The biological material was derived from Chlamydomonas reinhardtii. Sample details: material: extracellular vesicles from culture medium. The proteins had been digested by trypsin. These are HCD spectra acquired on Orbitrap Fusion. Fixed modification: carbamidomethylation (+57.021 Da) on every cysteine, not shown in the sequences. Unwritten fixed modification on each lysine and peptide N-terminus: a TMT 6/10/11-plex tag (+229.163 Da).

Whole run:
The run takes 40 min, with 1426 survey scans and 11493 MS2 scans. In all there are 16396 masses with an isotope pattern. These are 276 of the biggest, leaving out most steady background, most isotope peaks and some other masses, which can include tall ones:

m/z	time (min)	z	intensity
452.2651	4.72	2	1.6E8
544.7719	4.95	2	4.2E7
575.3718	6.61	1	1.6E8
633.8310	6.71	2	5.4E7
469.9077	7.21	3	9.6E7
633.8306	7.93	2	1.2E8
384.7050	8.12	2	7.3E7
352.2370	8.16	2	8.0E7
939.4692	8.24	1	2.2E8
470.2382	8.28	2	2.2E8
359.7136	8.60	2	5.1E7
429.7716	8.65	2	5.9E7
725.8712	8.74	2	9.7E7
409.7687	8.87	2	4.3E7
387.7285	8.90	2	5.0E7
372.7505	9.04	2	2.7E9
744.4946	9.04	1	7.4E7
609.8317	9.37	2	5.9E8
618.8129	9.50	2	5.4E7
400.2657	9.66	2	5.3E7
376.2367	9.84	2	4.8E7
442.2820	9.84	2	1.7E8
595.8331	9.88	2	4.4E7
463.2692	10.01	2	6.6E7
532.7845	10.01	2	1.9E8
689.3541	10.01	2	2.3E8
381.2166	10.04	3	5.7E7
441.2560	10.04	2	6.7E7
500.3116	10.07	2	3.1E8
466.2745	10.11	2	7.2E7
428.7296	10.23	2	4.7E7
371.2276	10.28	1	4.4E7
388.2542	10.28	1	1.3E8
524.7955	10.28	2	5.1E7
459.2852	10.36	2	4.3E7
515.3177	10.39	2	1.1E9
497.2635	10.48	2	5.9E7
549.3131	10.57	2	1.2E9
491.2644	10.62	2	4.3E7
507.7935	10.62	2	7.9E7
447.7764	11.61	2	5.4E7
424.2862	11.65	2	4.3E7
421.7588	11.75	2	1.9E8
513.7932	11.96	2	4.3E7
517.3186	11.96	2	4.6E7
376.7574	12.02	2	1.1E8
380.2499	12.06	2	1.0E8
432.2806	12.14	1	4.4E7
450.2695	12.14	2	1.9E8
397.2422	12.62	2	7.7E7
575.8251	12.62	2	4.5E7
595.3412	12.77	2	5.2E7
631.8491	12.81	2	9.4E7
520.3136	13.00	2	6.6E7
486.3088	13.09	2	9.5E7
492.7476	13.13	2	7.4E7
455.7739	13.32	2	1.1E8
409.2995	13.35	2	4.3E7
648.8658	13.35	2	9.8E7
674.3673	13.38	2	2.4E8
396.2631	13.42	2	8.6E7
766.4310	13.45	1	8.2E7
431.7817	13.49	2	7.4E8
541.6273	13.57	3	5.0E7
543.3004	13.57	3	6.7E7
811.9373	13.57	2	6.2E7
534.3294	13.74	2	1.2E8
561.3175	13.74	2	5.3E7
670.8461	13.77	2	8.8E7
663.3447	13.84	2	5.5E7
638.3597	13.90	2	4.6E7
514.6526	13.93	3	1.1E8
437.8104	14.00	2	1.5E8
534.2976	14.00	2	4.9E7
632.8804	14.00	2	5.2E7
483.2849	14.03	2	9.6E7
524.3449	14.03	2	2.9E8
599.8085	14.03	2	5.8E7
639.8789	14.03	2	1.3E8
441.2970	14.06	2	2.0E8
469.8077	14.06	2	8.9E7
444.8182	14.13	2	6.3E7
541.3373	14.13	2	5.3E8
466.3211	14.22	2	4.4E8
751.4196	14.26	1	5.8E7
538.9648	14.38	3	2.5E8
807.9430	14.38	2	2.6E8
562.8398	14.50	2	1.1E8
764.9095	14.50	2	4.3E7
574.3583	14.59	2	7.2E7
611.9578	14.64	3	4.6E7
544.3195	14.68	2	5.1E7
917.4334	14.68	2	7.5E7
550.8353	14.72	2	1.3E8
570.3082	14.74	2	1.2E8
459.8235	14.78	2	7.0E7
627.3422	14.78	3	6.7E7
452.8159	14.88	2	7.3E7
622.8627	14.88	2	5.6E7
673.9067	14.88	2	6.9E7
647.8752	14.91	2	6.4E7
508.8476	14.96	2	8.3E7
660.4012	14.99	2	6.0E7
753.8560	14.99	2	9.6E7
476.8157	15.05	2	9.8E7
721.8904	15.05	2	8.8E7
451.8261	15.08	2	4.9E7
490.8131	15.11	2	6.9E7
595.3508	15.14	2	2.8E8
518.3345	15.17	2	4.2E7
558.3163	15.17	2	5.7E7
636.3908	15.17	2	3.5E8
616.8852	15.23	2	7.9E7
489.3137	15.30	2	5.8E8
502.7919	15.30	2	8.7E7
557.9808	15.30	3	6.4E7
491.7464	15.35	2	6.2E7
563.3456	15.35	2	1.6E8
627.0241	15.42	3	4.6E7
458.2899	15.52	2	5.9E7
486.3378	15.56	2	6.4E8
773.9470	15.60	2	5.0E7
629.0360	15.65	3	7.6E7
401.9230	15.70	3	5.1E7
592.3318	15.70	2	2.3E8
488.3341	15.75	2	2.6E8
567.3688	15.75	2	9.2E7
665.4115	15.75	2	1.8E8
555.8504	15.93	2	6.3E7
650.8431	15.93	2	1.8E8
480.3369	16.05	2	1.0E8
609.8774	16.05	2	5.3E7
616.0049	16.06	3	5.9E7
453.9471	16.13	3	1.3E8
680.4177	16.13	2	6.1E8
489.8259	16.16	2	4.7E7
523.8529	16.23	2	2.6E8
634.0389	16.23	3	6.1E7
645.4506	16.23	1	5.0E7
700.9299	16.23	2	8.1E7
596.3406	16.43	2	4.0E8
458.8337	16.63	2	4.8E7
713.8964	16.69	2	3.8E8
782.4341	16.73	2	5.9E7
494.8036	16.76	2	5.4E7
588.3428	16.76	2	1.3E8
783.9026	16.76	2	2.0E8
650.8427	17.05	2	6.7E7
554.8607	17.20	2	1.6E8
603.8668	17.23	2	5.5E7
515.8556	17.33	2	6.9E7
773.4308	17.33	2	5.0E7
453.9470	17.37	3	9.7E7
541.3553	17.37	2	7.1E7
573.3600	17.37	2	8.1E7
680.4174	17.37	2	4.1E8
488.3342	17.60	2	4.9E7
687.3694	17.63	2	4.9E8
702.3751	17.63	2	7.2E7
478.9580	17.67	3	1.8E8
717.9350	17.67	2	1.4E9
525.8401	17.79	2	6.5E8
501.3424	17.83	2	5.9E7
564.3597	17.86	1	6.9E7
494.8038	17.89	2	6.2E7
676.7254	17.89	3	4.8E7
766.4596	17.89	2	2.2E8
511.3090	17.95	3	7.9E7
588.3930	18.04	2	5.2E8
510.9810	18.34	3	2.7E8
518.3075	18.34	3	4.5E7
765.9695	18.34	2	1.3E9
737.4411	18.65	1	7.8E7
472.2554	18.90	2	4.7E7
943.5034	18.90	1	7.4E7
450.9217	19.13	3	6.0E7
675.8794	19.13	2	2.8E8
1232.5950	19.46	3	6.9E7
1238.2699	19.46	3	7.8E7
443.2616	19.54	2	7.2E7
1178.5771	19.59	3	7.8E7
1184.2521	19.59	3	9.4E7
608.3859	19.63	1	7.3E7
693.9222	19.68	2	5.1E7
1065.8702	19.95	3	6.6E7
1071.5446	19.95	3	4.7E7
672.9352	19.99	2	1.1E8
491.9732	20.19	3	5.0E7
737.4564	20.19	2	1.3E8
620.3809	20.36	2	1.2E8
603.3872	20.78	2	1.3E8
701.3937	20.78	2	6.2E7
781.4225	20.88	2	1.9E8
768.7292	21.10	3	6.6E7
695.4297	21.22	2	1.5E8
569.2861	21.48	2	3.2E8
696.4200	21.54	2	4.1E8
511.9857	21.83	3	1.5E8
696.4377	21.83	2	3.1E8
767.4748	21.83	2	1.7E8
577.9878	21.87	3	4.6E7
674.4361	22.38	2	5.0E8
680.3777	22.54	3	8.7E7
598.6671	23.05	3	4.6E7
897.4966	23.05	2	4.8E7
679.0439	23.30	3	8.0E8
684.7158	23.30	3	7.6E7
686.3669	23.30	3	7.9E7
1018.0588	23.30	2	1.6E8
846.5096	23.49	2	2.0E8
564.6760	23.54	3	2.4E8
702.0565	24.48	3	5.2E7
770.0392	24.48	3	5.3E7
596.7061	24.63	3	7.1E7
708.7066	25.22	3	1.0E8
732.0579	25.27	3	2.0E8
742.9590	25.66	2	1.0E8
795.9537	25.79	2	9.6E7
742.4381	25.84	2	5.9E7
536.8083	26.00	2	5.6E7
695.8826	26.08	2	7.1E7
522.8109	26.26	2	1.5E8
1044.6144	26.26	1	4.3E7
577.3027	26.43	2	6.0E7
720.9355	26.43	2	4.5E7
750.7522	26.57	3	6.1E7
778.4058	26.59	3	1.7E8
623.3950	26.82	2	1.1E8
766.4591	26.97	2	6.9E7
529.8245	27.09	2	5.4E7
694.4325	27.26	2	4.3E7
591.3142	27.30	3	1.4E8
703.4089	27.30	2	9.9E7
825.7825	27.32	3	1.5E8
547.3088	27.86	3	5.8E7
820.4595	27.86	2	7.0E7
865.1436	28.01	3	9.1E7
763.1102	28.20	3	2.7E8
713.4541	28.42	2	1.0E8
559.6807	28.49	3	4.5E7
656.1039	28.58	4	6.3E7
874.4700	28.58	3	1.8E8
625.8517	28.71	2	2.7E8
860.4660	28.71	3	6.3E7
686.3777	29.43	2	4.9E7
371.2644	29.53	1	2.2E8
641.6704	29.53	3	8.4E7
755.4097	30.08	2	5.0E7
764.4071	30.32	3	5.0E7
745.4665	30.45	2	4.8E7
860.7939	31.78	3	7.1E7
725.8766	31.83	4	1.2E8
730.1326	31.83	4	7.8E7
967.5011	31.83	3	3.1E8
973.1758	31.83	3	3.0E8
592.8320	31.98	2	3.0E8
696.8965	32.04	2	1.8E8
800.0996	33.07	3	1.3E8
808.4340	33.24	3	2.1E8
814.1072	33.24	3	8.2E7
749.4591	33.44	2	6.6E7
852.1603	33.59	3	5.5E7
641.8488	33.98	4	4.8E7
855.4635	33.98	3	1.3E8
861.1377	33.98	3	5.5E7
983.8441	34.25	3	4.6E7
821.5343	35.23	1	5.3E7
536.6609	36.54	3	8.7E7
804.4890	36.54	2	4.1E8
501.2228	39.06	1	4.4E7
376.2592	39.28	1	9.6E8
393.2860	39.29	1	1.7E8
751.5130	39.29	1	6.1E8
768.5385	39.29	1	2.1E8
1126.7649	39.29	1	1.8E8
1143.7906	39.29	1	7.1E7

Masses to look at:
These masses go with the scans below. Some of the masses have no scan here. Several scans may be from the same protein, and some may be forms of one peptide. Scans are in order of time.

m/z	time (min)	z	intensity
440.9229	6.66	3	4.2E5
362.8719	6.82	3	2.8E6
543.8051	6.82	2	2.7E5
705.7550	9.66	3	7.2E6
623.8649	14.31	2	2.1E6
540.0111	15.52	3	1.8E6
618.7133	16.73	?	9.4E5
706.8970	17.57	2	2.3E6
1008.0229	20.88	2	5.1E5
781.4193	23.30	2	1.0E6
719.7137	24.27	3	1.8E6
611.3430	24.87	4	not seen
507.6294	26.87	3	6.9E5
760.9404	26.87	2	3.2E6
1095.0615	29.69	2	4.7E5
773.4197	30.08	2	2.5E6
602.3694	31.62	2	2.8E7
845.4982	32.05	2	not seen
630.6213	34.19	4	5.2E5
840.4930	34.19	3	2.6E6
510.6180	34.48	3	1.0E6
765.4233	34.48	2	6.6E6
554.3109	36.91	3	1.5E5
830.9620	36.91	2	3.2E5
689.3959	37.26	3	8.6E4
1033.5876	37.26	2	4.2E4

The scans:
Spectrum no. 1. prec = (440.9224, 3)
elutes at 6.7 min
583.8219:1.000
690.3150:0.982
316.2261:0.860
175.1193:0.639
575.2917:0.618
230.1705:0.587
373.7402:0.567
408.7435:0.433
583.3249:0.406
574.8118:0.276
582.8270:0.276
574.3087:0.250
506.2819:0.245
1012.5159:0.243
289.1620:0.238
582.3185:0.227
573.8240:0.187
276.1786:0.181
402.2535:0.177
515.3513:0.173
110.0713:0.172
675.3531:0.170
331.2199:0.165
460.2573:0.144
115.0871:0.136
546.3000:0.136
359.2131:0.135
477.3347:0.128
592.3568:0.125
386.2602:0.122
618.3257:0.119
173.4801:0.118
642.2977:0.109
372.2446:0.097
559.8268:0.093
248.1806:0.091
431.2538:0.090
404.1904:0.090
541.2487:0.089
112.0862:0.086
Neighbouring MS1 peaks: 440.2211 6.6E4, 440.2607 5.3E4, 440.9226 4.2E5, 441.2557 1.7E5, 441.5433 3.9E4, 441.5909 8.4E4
Sequence: TEDDVKR, probability 95%
Fragment annotation:
  112.0862 Imm-R-NH3
  175.1193 y1
  230.1705 whole tag
  316.2261 y3^2
  331.2199 b1
  373.7402 y4^2
  431.2538 y5^2
  460.2573 b2
  515.3513 y2-NH3
  573.8240 b6^2
  575.2917 b3
  690.3150 b4

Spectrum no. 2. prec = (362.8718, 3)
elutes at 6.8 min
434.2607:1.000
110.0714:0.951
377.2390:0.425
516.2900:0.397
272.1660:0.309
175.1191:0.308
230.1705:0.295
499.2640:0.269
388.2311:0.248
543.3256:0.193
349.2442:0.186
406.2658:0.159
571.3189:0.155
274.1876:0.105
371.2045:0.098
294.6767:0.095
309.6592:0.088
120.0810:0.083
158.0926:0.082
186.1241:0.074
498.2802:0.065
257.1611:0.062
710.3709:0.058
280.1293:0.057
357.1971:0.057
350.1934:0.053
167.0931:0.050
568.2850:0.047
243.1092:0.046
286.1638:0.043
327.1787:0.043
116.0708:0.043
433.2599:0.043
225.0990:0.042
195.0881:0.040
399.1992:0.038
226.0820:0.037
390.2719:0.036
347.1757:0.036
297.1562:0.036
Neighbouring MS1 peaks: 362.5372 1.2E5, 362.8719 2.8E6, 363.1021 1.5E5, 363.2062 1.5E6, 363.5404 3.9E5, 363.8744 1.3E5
Sequence: FGHQNVR, probability 99%
Fragment annotation:
  110.0714 Imm-H
  120.0810 Imm-F
  158.0926 y1-NH3
  167.0931 int. GH-CO
  175.1191 y1
  195.0881 int. GH
  230.1705 whole tag
  243.1092 int. QN
  257.1611 y2-NH3
  274.1876 y2
  286.1638 b3^2
  327.1787 y5^2
  347.1757 y6-NH3^2
  349.2442 a1
  350.1934 b4^2
  357.1971 prec-NH3^3
  371.2045 y3-NH3
  377.2390 b1
  388.2311 y3
  406.2658 a2
  434.2607 b2
  498.2802 y4-H2O
  499.2640 y4-NH3
  516.2900 y4
  543.3256 a3
  571.3189 b3
  710.3709 y6

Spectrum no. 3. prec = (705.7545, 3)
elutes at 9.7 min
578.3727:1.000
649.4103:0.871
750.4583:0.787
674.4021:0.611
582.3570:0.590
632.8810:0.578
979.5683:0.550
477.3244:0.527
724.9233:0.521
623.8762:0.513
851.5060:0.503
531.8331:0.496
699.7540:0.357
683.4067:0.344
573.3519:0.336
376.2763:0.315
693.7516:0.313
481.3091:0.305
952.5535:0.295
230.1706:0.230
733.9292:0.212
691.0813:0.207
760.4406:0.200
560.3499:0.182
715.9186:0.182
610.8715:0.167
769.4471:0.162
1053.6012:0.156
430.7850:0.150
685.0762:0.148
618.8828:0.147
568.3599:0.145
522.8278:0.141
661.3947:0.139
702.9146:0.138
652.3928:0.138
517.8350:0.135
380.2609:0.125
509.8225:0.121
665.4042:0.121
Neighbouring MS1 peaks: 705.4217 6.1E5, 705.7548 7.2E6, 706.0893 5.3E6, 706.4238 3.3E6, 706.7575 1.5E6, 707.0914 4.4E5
Sequence: KATTTTTTTTATTK, probability 99%
Fragment annotation:
  230.1706 whole tag
  376.2763 y1
  380.2609 b3^2
  430.7850 b4^2
  477.3244 y2
  481.3091 b5^2
  522.8278 b6-H2O^2
  531.8331 b6^2
  573.3519 b7-H2O^2
  578.3727 y3
  582.3570 b7^2
  623.8762 b8-H2O^2
  632.8810 b8^2
  649.4103 y4
  674.4021 b9-H2O^2
  683.4067 b9^2
  699.7540 prec-H2O^3
  724.9233 b10-H2O^2
  733.9292 b10^2
  750.4583 y5
  760.4406 b11-H2O^2
  769.4471 b11^2
  851.5060 y6
  952.5535 y7
  1053.6012 y8

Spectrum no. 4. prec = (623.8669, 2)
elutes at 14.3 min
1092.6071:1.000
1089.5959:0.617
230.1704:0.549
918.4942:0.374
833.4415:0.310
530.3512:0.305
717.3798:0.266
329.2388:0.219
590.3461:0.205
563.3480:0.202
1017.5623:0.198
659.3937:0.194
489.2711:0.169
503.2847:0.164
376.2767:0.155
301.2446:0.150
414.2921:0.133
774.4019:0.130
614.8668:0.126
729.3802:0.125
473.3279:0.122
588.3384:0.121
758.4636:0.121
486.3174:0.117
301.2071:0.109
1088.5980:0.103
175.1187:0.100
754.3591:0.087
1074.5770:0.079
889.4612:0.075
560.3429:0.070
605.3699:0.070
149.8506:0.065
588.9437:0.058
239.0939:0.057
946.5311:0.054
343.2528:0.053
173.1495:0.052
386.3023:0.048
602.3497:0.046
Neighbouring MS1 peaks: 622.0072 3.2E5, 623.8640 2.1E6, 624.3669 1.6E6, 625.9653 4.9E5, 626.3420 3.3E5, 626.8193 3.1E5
Sequence: VCVEGPK, probability 99%
Fragment annotation:
  230.1704 whole tag
  301.2446 a1
  329.2388 b1
  376.2767 y1
  473.3279 y2
  489.2711 b2
  530.3512 y3
  560.3429 a3
  588.3384 b3
  614.8668 prec-H2O^2
  659.3937 y4
  717.3798 b4
  758.4636 y5
  774.4019 b5
  918.4942 y6

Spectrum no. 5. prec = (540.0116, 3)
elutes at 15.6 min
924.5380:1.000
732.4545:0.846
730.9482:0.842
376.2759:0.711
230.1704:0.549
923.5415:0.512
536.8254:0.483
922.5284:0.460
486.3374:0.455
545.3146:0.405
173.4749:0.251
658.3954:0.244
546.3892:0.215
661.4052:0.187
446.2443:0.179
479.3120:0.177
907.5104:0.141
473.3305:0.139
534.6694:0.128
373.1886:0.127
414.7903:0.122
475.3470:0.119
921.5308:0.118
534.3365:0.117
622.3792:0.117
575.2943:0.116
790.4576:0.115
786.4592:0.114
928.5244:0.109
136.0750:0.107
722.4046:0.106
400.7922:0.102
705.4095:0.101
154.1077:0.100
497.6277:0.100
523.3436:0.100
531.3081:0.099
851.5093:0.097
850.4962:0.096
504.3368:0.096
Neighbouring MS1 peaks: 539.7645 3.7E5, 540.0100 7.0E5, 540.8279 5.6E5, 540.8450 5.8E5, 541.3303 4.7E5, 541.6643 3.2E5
Sequence: KQLEDAVK, probability 99%
Fragment annotation:
  230.1704 whole tag
  376.2759 y1
  414.7903 b3^2
  475.3470 y2
  479.3120 b4^2
  534.3365 prec-NH3^3
  534.6694 prec-NH3^3 iso1
  536.8254 b5^2
  546.3892 y3
  661.4052 y4
  790.4576 y5

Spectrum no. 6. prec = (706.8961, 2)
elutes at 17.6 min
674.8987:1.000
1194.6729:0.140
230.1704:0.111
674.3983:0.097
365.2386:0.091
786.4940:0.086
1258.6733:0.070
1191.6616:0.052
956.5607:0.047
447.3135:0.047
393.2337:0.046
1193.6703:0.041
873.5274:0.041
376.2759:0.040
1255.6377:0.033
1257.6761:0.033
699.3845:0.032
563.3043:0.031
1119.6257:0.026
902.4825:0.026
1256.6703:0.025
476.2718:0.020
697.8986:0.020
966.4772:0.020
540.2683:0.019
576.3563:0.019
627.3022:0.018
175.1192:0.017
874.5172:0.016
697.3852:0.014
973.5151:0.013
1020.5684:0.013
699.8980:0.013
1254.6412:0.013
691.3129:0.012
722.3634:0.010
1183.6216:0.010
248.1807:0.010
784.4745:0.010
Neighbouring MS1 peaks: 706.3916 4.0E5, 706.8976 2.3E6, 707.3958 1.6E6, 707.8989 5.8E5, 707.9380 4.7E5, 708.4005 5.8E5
Sequence: YM(+15.99)SPLEAK, probability 99%
Fragment annotation:
  230.1704 whole tag
  365.2386 a1
  376.2759 y1
  393.2337 b1
  447.3135 y2
  476.2718 b2-CH4SO
  540.2683 b2
  563.3043 b3-CH4SO
  576.3563 y3
  627.3022 b3
  674.8987 prec-CH4SO^2
  697.8986 prec-H2O^2
  786.4940 y5
  873.5274 y6
  902.4825 b6-CH4SO
  956.5607 y7-CH4SO
  966.4772 b6
  973.5151 b7-CH4SO
  1020.5684 y7

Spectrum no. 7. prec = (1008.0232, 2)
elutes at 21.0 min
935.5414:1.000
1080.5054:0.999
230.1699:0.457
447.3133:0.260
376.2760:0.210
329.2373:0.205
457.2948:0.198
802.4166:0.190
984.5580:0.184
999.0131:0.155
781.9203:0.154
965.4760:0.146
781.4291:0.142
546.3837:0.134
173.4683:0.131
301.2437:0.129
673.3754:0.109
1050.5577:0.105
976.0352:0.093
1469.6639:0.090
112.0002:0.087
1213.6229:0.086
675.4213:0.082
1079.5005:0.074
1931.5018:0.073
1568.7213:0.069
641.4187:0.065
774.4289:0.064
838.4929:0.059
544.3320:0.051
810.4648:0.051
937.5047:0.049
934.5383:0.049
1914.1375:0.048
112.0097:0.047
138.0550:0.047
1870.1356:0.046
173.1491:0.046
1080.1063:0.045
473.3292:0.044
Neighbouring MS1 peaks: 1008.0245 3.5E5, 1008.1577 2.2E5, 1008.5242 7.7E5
Sequence: VQSEEYDPYEVAK, probability 99%
Fragment annotation:
  230.1699 whole tag
  301.2437 a1
  329.2373 b1
  376.2760 y1
  447.3133 y2
  457.2948 b2
  544.3320 b3
  546.3837 y3
  673.3754 b4
  675.4213 y4
  802.4166 b5
  838.4929 y5
  935.5414 y6
  965.4760 b6
  999.0131 prec-H2O^2
  1050.5577 y7
  1080.5054 b7
  1213.6229 y8
  1469.6639 b10
  1568.7213 b11

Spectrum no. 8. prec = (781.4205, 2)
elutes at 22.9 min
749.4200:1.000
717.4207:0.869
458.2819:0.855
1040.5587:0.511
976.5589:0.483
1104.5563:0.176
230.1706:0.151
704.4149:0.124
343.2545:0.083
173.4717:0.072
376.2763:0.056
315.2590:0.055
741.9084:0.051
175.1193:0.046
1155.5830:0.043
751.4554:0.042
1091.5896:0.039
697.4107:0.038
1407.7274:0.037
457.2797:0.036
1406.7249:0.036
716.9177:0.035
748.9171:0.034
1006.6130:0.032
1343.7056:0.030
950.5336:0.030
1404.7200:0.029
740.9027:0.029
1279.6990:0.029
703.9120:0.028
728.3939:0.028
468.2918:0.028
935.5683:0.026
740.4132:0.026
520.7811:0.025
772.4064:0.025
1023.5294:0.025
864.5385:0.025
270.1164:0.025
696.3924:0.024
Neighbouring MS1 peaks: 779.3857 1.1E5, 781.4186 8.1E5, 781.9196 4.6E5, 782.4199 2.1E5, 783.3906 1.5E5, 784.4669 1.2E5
Sequence: LDPPVLAAM(+15.99)M(+15.99)SR, probability 99%
Fragment annotation:
  175.1193 y1
  230.1706 whole tag
  315.2590 a1
  343.2545 b1
  458.2819 b2
  749.4200 prec-CH4SO^2
  751.4554 b5
  772.4064 prec-H2O^2
  864.5385 b6
  935.5683 b7
  1006.6130 b8
  1040.5587 y10-CH4SO
  1104.5563 y10
  1155.5830 y11-CH4SO

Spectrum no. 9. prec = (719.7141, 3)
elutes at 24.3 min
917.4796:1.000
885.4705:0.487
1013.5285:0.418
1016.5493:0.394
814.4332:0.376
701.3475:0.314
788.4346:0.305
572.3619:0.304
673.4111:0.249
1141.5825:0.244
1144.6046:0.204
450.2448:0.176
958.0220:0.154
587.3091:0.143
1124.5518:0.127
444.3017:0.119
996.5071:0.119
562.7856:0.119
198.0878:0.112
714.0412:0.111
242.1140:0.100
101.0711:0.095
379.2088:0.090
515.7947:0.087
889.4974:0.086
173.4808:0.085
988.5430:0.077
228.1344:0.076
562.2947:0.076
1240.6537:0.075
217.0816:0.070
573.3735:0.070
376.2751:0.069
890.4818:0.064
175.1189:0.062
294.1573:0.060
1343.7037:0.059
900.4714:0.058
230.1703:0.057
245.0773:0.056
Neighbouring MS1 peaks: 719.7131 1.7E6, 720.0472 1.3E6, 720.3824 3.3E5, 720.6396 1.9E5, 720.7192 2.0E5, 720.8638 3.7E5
Sequence: TLQTN(+0.98)EVQQALNHAGFR, probability 99%
Fragment annotation:
  101.0711 Imm-Q
  175.1189 y1
  217.0816 int. TN(+0.98)
  228.1344 int. VQ
  230.1703 whole tag
  245.0773 int. N(+0.98)E
  294.1573 y5^2
  379.2088 y3
  444.3017 b2
  450.2448 y4
  562.7856 y10-NH3^2
  572.3619 b3
  587.3091 y5
  673.4111 b4
  701.3475 y6
  714.0412 prec-NH3^3
  788.4346 b5
  814.4332 y7
  885.4705 y8
  917.4796 b6
  996.5071 y9-NH3
  1013.5285 y9
  1016.5493 b7
  1124.5518 y10-NH3
  1141.5825 y10
  1144.6046 b8
  1240.6537 y11
  1343.7037 b10

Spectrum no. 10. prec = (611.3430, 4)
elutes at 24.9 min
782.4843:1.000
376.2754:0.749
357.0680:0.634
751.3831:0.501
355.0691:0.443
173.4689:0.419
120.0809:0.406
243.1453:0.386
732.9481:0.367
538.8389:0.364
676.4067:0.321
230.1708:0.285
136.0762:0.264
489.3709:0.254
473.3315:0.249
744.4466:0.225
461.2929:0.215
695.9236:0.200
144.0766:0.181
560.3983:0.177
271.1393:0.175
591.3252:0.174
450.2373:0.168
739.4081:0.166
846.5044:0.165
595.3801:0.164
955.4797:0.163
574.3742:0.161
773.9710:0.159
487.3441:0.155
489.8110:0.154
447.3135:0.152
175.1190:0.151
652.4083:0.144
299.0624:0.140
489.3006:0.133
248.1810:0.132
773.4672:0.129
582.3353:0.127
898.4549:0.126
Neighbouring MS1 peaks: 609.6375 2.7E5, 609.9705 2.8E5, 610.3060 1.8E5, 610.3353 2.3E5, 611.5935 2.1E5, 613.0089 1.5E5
Sequence: YAGTEFGPSNLVDKEK, probability 99%
Fragment annotation:
  120.0809 Imm-F
  136.0762 Imm-Y
  230.1708 whole tag
  376.2754 y1
  489.3006 y4^2
  538.8389 y5^2
  595.3801 y6^2
  652.4083 y7^2
  695.9236 y8^2
  744.4466 y9^2
  751.3831 b5
  846.5044 y11^2
  898.4549 b6
  955.4797 b7

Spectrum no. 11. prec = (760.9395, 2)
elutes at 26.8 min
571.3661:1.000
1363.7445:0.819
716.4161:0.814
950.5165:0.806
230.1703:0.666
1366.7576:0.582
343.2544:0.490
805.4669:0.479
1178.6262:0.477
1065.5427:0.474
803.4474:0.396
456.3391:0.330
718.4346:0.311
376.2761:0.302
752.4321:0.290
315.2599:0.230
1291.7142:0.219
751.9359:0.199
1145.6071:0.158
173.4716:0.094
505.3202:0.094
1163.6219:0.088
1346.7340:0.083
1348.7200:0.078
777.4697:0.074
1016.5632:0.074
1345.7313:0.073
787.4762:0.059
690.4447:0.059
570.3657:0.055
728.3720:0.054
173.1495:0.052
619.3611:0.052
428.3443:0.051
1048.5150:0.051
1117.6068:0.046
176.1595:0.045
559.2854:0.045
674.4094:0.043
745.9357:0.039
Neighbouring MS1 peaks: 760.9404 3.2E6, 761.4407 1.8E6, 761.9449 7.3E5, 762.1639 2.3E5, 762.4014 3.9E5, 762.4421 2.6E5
Sequence: LIDFSPNEK, probability 99%
Fragment annotation:
  230.1703 whole tag
  315.2599 a1
  343.2544 b1
  376.2761 y1
  428.3443 a2
  456.3391 b2
  505.3202 y2
  571.3661 b3
  619.3611 y3
  690.4447 a4
  716.4161 y4
  718.4346 b4
  751.9359 prec-H2O^2
  752.4321 prec-NH3^2
  777.4697 a5
  803.4474 y5
  805.4669 b5
  950.5165 y6
  1016.5632 b7
  1048.5150 y7-NH3
  1065.5427 y7
  1117.6068 a8
  1145.6071 b8
  1178.6262 y8

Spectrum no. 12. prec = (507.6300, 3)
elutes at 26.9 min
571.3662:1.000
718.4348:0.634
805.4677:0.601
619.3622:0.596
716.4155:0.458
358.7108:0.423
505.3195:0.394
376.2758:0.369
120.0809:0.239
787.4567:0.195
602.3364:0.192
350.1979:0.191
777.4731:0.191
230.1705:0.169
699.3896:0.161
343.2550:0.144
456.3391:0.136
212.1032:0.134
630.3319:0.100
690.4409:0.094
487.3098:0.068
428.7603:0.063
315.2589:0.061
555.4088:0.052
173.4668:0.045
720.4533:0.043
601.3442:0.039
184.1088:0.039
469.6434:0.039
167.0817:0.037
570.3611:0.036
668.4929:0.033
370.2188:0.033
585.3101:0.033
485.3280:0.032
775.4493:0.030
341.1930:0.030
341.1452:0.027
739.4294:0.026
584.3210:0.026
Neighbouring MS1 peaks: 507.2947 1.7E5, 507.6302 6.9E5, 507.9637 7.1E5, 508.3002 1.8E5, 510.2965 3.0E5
The same neutral mass as scan 11, in a different charge state and at about the same time. The peaks in common include scan 11's b2, b3, b4, b5, y1, y2, y3 and y4.
Sequence: LIDFSPNEK, probability 99%
Fragment annotation:
  120.0809 Imm-F
  184.1088 int. PN-CO
  212.1032 int. PN
  230.1705 whole tag
  315.2589 a1
  341.1452 int. PNE
  343.2550 b1
  350.1979 y4-NH3^2
  358.7108 y4^2
  376.2758 y1
  456.3391 b2
  487.3098 y2-H2O
  505.3195 y2
  571.3662 b3
  602.3364 y3-NH3
  619.3622 y3
  690.4409 a4
  699.3896 y4-NH3
  716.4155 y4
  718.4348 b4
  777.4731 a5
  787.4567 b5-H2O
  805.4677 b5

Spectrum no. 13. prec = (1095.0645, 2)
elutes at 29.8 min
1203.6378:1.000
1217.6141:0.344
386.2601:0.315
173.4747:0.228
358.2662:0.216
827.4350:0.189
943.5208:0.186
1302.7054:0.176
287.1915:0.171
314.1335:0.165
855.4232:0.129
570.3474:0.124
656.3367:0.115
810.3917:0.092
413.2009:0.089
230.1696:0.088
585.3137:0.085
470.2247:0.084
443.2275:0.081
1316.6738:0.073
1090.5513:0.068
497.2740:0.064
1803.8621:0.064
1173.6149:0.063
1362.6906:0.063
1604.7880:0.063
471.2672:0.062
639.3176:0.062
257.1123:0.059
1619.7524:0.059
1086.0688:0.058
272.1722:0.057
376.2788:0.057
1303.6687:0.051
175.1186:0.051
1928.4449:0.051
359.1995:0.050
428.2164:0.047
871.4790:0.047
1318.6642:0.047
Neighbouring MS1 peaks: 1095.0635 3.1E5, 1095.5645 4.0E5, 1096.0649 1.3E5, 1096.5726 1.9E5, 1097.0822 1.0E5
Sequence: GVPSPGFFTQDLENPAQR, probability 90%
Fragment annotation:
  175.1186 y1
  230.1696 whole tag
  287.1915 b1
  358.2662 a2
  386.2601 b2
  471.2672 y4
  570.3474 b4
  585.3137 y5
  810.3917 y14^2
  827.4350 y7
  871.4790 b7
  1086.0688 prec-H2O^2
  1362.6906 b11
  1803.8621 y16

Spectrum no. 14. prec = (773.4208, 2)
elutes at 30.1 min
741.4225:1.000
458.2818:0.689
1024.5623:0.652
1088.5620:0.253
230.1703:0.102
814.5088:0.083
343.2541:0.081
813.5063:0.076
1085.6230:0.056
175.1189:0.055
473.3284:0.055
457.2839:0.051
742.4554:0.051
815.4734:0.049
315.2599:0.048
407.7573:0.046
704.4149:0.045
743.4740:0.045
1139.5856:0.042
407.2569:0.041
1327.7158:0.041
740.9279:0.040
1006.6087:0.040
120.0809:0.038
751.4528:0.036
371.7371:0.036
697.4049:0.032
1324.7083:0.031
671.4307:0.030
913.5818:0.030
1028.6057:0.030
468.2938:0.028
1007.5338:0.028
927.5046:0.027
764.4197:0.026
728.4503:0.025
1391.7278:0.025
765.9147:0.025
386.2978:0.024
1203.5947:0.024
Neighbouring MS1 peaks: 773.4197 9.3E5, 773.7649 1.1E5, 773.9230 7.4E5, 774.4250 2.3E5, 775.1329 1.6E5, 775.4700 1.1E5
Sequence: LDPPVLAAM(+15.99)MSR, probability 45% / LDPPVLAAMM(+15.99)SR, probability 45%
The doubt is over which residue is modified.
Fragment annotation (best match):
  175.1189 y1
  230.1703 whole tag
  315.2599 a1
  343.2541 b1
  458.2818 b2
  741.4225 prec-CH4SO^2
  751.4528 b5
  764.4197 prec-H2O^2
  927.5046 y9-CH4SO
  1006.6087 b8
  1024.5623 y10-CH4SO
  1088.5620 y10
  1139.5856 y11-CH4SO
  1203.5947 y11

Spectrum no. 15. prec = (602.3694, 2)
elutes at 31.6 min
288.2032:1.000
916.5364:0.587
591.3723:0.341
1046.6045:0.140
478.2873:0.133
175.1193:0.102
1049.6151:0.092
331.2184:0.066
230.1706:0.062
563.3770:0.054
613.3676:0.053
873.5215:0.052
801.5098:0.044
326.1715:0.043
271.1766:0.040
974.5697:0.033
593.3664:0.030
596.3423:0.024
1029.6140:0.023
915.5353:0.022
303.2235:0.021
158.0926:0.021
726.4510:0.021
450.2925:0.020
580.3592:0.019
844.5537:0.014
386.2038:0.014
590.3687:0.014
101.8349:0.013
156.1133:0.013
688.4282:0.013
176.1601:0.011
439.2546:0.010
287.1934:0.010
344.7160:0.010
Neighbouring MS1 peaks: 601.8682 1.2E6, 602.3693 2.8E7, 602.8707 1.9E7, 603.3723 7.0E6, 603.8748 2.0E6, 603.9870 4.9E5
Sequence: TFLPLDLR, probability 99%
Fragment annotation:
  158.0926 y1-NH3
  175.1193 y1
  230.1706 whole tag
  271.1766 y2-NH3
  288.2032 y2
  303.2235 a1
  326.1715 int. PLD
  331.2184 b1
  386.2038 y3-NH3
  439.2546 int. LPLD
  450.2925 a2
  478.2873 b2
  563.3770 a3
  591.3723 b3
  593.3664 prec-H2O^2
  596.3423 y5-NH3
  613.3676 y5
  688.4282 b4
  726.4510 y6
  801.5098 b5
  873.5215 y7
  916.5364 b6
  1029.6140 b7

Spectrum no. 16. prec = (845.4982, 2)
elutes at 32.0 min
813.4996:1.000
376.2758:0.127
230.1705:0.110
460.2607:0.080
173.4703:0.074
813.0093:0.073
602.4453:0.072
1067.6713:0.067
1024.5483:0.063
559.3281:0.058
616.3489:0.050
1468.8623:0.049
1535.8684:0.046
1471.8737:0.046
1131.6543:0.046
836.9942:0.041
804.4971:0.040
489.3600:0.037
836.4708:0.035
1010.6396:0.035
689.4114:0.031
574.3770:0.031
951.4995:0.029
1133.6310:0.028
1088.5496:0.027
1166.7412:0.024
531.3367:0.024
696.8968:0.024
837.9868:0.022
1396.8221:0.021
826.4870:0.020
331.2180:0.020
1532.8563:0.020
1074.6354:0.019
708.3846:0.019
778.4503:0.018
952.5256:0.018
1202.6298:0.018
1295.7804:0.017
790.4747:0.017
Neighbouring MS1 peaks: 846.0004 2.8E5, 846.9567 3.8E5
Sequence: TEVGPLM(+15.99)DLLK, probability 99%
Fragment annotation:
  230.1705 whole tag
  331.2180 b1
  376.2758 y1
  460.2607 b2
  489.3600 y2
  531.3367 a3
  559.3281 b3
  602.4453 y3
  616.3489 b4
  813.4996 prec-CH4SO^2
  826.4870 b6
  1010.6396 y7-CH4SO
  1024.5483 b8-CH4SO
  1067.6713 y8-CH4SO
  1074.6354 y7
  1088.5496 b8
  1131.6543 y8
  1166.7412 y9-CH4SO
  1295.7804 y10-CH4SO

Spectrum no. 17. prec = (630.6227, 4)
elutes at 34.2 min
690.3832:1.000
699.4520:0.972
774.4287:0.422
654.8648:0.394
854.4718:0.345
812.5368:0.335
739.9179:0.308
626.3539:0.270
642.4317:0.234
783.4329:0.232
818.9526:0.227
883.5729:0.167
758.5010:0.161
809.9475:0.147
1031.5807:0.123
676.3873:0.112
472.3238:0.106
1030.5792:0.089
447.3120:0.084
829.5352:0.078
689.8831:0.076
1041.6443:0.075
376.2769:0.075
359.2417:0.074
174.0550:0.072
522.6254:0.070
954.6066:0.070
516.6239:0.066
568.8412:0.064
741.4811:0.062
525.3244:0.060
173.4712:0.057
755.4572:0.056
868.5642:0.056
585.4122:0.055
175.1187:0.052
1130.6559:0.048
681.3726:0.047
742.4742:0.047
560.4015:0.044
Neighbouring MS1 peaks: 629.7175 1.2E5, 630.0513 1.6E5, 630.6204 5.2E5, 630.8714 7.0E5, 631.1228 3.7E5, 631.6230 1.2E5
Sequence: KEIGYSN(+0.98)GAVSAALGGLLLAR, probability 98%
Fragment annotation:
  175.1187 y1
  359.2417 y3
  472.3238 y4
  525.3244 b5^2
  568.8412 b6^2
  585.4122 y5
  626.3539 b7^2
  642.4317 y6
  654.8648 b8^2
  681.3726 b9-H2O^2
  690.3832 b9^2
  699.4520 y7
  739.9179 b10^2
  774.4287 b11-H2O^2
  783.4329 b11^2
  809.9475 b12-H2O^2
  812.5368 y8
  818.9526 b12^2
  854.4718 b13^2
  868.5642 b4-H2O
  883.5729 y9
  954.6066 y10
  1041.6443 y11

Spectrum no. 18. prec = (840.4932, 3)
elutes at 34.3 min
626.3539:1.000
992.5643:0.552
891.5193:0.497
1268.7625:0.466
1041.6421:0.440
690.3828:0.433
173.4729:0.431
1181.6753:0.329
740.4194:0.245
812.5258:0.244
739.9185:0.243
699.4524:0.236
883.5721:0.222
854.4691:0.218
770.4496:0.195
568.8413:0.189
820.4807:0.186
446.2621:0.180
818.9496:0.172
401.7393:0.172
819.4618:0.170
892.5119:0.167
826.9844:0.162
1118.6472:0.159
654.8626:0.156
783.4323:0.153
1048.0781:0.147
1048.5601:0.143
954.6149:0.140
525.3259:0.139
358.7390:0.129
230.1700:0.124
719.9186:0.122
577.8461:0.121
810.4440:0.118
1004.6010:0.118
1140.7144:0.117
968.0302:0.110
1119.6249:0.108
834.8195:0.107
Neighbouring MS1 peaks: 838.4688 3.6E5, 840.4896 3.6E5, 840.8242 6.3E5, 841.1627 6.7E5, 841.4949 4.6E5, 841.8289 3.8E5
The same neutral mass as scan 17, at another charge and at about the same time. Shared peaks include that scan's b11^2, b12^2, b13^2, y7, y8, y9, y10 and y11.
Sequence: KEIGYSN(+0.98)GAVSAALGGLLLAR, probability 99%
Fragment annotation:
  230.1700 whole tag
  358.7390 b2^2
  525.3259 b5^2
  568.8413 b6^2
  626.3539 b7^2
  654.8626 b8^2
  690.3828 b9^2
  699.4524 y7
  739.9185 b10^2
  740.4194 b10^2 iso1
  783.4323 b11^2
  810.4440 b12-NH3^2
  812.5258 y8
  818.9496 b12^2
  834.8195 prec-NH3^3
  854.4691 b13^2
  883.5721 y9
  954.6149 y10
  968.0302 b16^2
  1041.6421 y11
  1118.6472 b6-H2O
  1140.7144 y12
  1268.7625 y14

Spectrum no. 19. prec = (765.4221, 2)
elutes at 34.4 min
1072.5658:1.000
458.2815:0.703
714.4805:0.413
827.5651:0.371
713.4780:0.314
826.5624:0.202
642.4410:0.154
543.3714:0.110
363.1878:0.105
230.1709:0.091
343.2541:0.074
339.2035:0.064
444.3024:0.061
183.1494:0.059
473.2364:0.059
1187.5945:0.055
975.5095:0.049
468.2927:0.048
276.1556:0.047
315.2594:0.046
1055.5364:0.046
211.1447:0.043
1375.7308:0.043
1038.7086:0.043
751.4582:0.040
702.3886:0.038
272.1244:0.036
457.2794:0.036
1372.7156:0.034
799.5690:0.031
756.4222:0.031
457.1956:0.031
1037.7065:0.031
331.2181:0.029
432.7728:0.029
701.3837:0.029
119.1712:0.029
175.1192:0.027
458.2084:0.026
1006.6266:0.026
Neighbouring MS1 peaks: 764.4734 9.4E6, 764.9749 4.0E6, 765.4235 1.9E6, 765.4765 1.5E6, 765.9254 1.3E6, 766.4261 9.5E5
Against scan 8, this peptide measures about 32.00 Da lighter. Recurring here: scan 8's b1, b2, b5, b8 and y1. Moved by the same mass: that scan's y10 to 1072.5658.
Sequence: LDPPVLAAMMSR, probability 99%
Fragment annotation:
  175.1192 y1
  230.1709 whole tag
  315.2594 a1
  343.2541 b1
  458.2815 b2
  751.4582 b5
  756.4222 prec-H2O^2
  975.5095 y9
  1006.6266 b8
  1055.5364 y10-NH3
  1072.5658 y10
  1187.5945 y11

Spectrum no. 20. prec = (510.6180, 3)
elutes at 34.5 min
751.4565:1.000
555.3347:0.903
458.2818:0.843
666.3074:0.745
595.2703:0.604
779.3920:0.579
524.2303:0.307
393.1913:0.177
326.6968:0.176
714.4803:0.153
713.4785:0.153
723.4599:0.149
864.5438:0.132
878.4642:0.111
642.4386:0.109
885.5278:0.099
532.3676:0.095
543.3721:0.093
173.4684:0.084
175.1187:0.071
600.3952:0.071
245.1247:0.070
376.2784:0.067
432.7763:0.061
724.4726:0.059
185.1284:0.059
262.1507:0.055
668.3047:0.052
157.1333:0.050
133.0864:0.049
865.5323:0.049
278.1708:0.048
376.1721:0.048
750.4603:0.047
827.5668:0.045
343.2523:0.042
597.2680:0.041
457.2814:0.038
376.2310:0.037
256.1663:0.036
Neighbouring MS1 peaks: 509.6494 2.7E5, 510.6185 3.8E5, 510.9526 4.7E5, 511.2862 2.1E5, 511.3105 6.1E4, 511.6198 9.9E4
Same neutral mass as scan 19, in a different charge state and at about the same time. Recurring here: scan 19's b1, b2, b5 and y1.
Sequence: LDPPVLAAMMSR, probability 99%
Fragment annotation:
  157.1333 int. LA-CO
  175.1187 y1
  185.1284 int. LA
  245.1247 y2-NH3
  256.1663 int. LAA
  262.1507 y2
  343.2523 b1
  393.1913 y3
  458.2818 b2
  524.2303 y4
  555.3347 b3
  595.2703 y5
  666.3074 y6
  723.4599 a5
  751.4565 b5
  779.3920 y7
  864.5438 b6
  878.4642 y8

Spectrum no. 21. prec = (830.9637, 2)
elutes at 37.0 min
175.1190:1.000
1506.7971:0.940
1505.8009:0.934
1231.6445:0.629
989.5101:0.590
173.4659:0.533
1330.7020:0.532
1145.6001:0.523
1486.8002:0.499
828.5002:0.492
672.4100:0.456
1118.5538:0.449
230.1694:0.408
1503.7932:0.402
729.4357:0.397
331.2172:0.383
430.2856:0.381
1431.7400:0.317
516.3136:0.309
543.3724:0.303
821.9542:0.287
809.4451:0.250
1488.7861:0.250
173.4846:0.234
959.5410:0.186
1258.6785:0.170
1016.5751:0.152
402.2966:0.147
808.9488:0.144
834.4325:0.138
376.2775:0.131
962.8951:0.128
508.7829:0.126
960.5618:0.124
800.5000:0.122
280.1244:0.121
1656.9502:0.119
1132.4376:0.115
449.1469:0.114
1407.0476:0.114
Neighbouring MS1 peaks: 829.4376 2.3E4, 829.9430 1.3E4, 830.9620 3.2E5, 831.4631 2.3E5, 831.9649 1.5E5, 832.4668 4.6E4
Sequence: TVLEGVMGELLDR, probability 99%
Fragment annotation:
  175.1190 y1
  230.1694 whole tag
  331.2172 b1
  402.2966 a2
  430.2856 b2
  516.3136 y4
  543.3724 b3
  672.4100 b4
  729.4357 b5
  821.9542 prec-H2O^2
  828.5002 b6
  959.5410 b7
  989.5101 y9
  1016.5751 b8
  1118.5538 y10
  1145.6001 b9
  1231.6445 y11
  1258.6785 b10
  1330.7020 y12
  1486.8002 b12

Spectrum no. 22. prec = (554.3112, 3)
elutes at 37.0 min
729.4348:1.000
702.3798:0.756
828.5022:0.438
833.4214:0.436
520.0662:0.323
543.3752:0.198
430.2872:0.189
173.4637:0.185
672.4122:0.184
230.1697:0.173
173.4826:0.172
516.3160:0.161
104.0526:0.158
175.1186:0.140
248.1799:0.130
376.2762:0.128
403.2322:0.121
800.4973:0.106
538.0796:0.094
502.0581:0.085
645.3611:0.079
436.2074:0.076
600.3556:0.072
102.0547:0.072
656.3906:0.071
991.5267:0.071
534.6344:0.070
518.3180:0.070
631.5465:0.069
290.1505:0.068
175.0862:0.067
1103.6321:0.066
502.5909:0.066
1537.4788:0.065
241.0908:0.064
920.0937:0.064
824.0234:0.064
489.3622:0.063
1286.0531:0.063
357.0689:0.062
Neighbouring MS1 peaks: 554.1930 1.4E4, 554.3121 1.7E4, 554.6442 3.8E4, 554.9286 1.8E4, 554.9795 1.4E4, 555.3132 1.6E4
The same neutral mass as scan 21, in a different charge state and at about the same time. The peaks in common include that scan's b2, b3, b4, b5, b6, y1 and y4.
Sequence: TVLEGVMGELLDR, probability 99%
Fragment annotation:
  102.0547 Imm-E
  104.0526 Imm-M
  175.1186 y1
  230.1697 whole tag
  290.1505 y2
  403.2322 y3
  430.2872 b2
  516.3160 y4
  543.3752 b3
  645.3611 y5
  672.4122 b4
  702.3798 y6
  729.4348 b5
  828.5022 b6
  833.4214 y7

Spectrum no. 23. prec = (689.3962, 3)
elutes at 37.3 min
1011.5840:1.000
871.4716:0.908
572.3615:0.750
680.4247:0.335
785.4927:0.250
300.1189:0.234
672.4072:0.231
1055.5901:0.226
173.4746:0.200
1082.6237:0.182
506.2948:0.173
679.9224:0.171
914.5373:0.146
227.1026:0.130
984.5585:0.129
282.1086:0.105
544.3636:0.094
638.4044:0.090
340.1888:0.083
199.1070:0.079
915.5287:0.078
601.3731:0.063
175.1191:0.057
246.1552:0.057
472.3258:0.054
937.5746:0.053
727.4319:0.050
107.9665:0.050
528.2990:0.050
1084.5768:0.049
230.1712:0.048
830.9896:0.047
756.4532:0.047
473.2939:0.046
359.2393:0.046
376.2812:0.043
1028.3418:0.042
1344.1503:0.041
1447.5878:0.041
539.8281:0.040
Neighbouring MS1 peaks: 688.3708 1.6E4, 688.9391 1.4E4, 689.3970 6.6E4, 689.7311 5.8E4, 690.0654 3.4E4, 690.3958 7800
Sequence: VSGVPSDIAPELAELIAR, probability 99%
Fragment annotation:
  175.1191 y1
  199.1070 int. PE-CO
  227.1026 int. PE
  230.1712 whole tag
  246.1552 y2
  282.1086 int. PSD-H2O
  300.1189 int. PSD
  340.1888 int. PEL
  359.2393 y3
  472.3258 y4
  473.2939 b3
  506.2948 y9^2
  544.3636 a4
  572.3615 b4
  601.3731 y5
  672.4072 y6
  756.4532 b6
  785.4927 y7
  871.4716 b7
  914.5373 y8
  984.5585 b8
  1011.5840 y9
  1055.5901 b9
  1082.6237 y10

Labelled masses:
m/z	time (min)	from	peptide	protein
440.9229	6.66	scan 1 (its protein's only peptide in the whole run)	TEDDVKR	SKP1-like protein (A8IJ79) (rests on one peptide)
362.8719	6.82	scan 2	FGHQNVR	Eukaryotic translation initiation factor 3 subunit B (A8IRV6)
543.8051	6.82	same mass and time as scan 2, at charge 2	FGHQNVR	Eukaryotic translation initiation factor 3 subunit B (A8IRV6)
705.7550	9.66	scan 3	KATTTTTTTTATTK	Uncharacterized protein (A0A2K3DL49)
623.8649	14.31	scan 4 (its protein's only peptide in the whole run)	VCVEGPK	Malonyl-CoA:ACP transacylase (MAT) domain-containing protein (A0A2K3CY26) (rests on one peptide)
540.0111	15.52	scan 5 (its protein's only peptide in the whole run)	KQLEDAVK	Uncharacterized protein (A8J6H1) (rests on one peptide)
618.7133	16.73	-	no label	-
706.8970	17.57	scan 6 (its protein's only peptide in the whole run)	YM(+15.99)SPLEAK	ATP-dependent Clp protease proteolytic subunit (A8IJ60) (rests on one peptide)
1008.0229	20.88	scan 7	VQSEEYDPYEVAK	Eukaryotic translation initiation factor 3 subunit B (A8IRV6)
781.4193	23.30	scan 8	LDPPVLAAM(+15.99)M(+15.99)SR	EF-hand domain-containing protein (A8IXR0)
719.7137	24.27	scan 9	TLQTN(+0.98)EVQQALNHAGFR	EF-hand domain-containing protein (A8IXR0)
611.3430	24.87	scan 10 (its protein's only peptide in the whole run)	YAGTEFGPSNLVDKEK	GLB1 (rests on one peptide)
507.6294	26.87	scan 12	LIDFSPNEK	Eukaryotic translation initiation factor 3 subunit B (A8IRV6)
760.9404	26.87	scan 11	LIDFSPNEK	Eukaryotic translation initiation factor 3 subunit B (A8IRV6)
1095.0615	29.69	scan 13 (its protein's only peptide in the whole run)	GVPSPGFFTQDLENPAQR	Protease Do-like PDZ domain-containing protein (A8HNV3) (rests on one peptide)
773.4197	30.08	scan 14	LDPPVLAAM(+15.99)MSR (site uncertain)	EF-hand domain-containing protein (A8IXR0)
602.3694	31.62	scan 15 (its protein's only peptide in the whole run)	TFLPLDLR	Uncharacterized protein (A8HNX3) (rests on one peptide)
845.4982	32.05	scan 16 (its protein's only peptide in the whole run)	TEVGPLM(+15.99)DLLK	MHD2 domain-containing protein (A0A2K3D823) (rests on one peptide)
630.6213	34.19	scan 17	KEIGYSN(+0.98)GAVSAALGGLLLAR	Uncharacterized protein (A0A2K3DL49)
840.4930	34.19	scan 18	KEIGYSN(+0.98)GAVSAALGGLLLAR	Uncharacterized protein (A0A2K3DL49)
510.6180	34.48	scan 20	LDPPVLAAMMSR	EF-hand domain-containing protein (A8IXR0)
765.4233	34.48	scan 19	LDPPVLAAMMSR	EF-hand domain-containing protein (A8IXR0)
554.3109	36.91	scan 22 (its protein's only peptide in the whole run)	TVLEGVMGELLDR	Right handed beta helix domain-containing protein (A0A2K3CR08) (rests on one peptide)
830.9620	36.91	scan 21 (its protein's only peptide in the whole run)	TVLEGVMGELLDR	Right handed beta helix domain-containing protein (A0A2K3CR08) (rests on one peptide)
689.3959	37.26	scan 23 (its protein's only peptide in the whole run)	VSGVPSDIAPELAELIAR	WW domain-containing protein (A0A2K3DP80) (rests on one peptide)
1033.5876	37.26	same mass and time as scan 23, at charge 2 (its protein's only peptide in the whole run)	VSGVPSDIAPELAELIAR	WW domain-containing protein (A0A2K3DP80) (rests on one peptide)

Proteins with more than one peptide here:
- Scans 2, 7, 11 and 12: 3 peptides of Eukaryotic translation initiation factor 3 subunit B (CHLRE_03g190100v5, A8IRV6). These scans cover residues 2-14 and 257-272 of its 718 residues.
- Scans 3, 17 and 18: 2 peptides of Uncharacterized protein (CHLRE_07g349200v5, A0A2K3DL49). These scans cover residues 103-123 and 138-151 of its 152 residues.
- Scans 8, 9, 14, 19 and 20: 2 peptides of EF-hand domain-containing protein (CHLRE_03g200050v5, A8IXR0). These scans cover residues 84-112 of its 166 residues.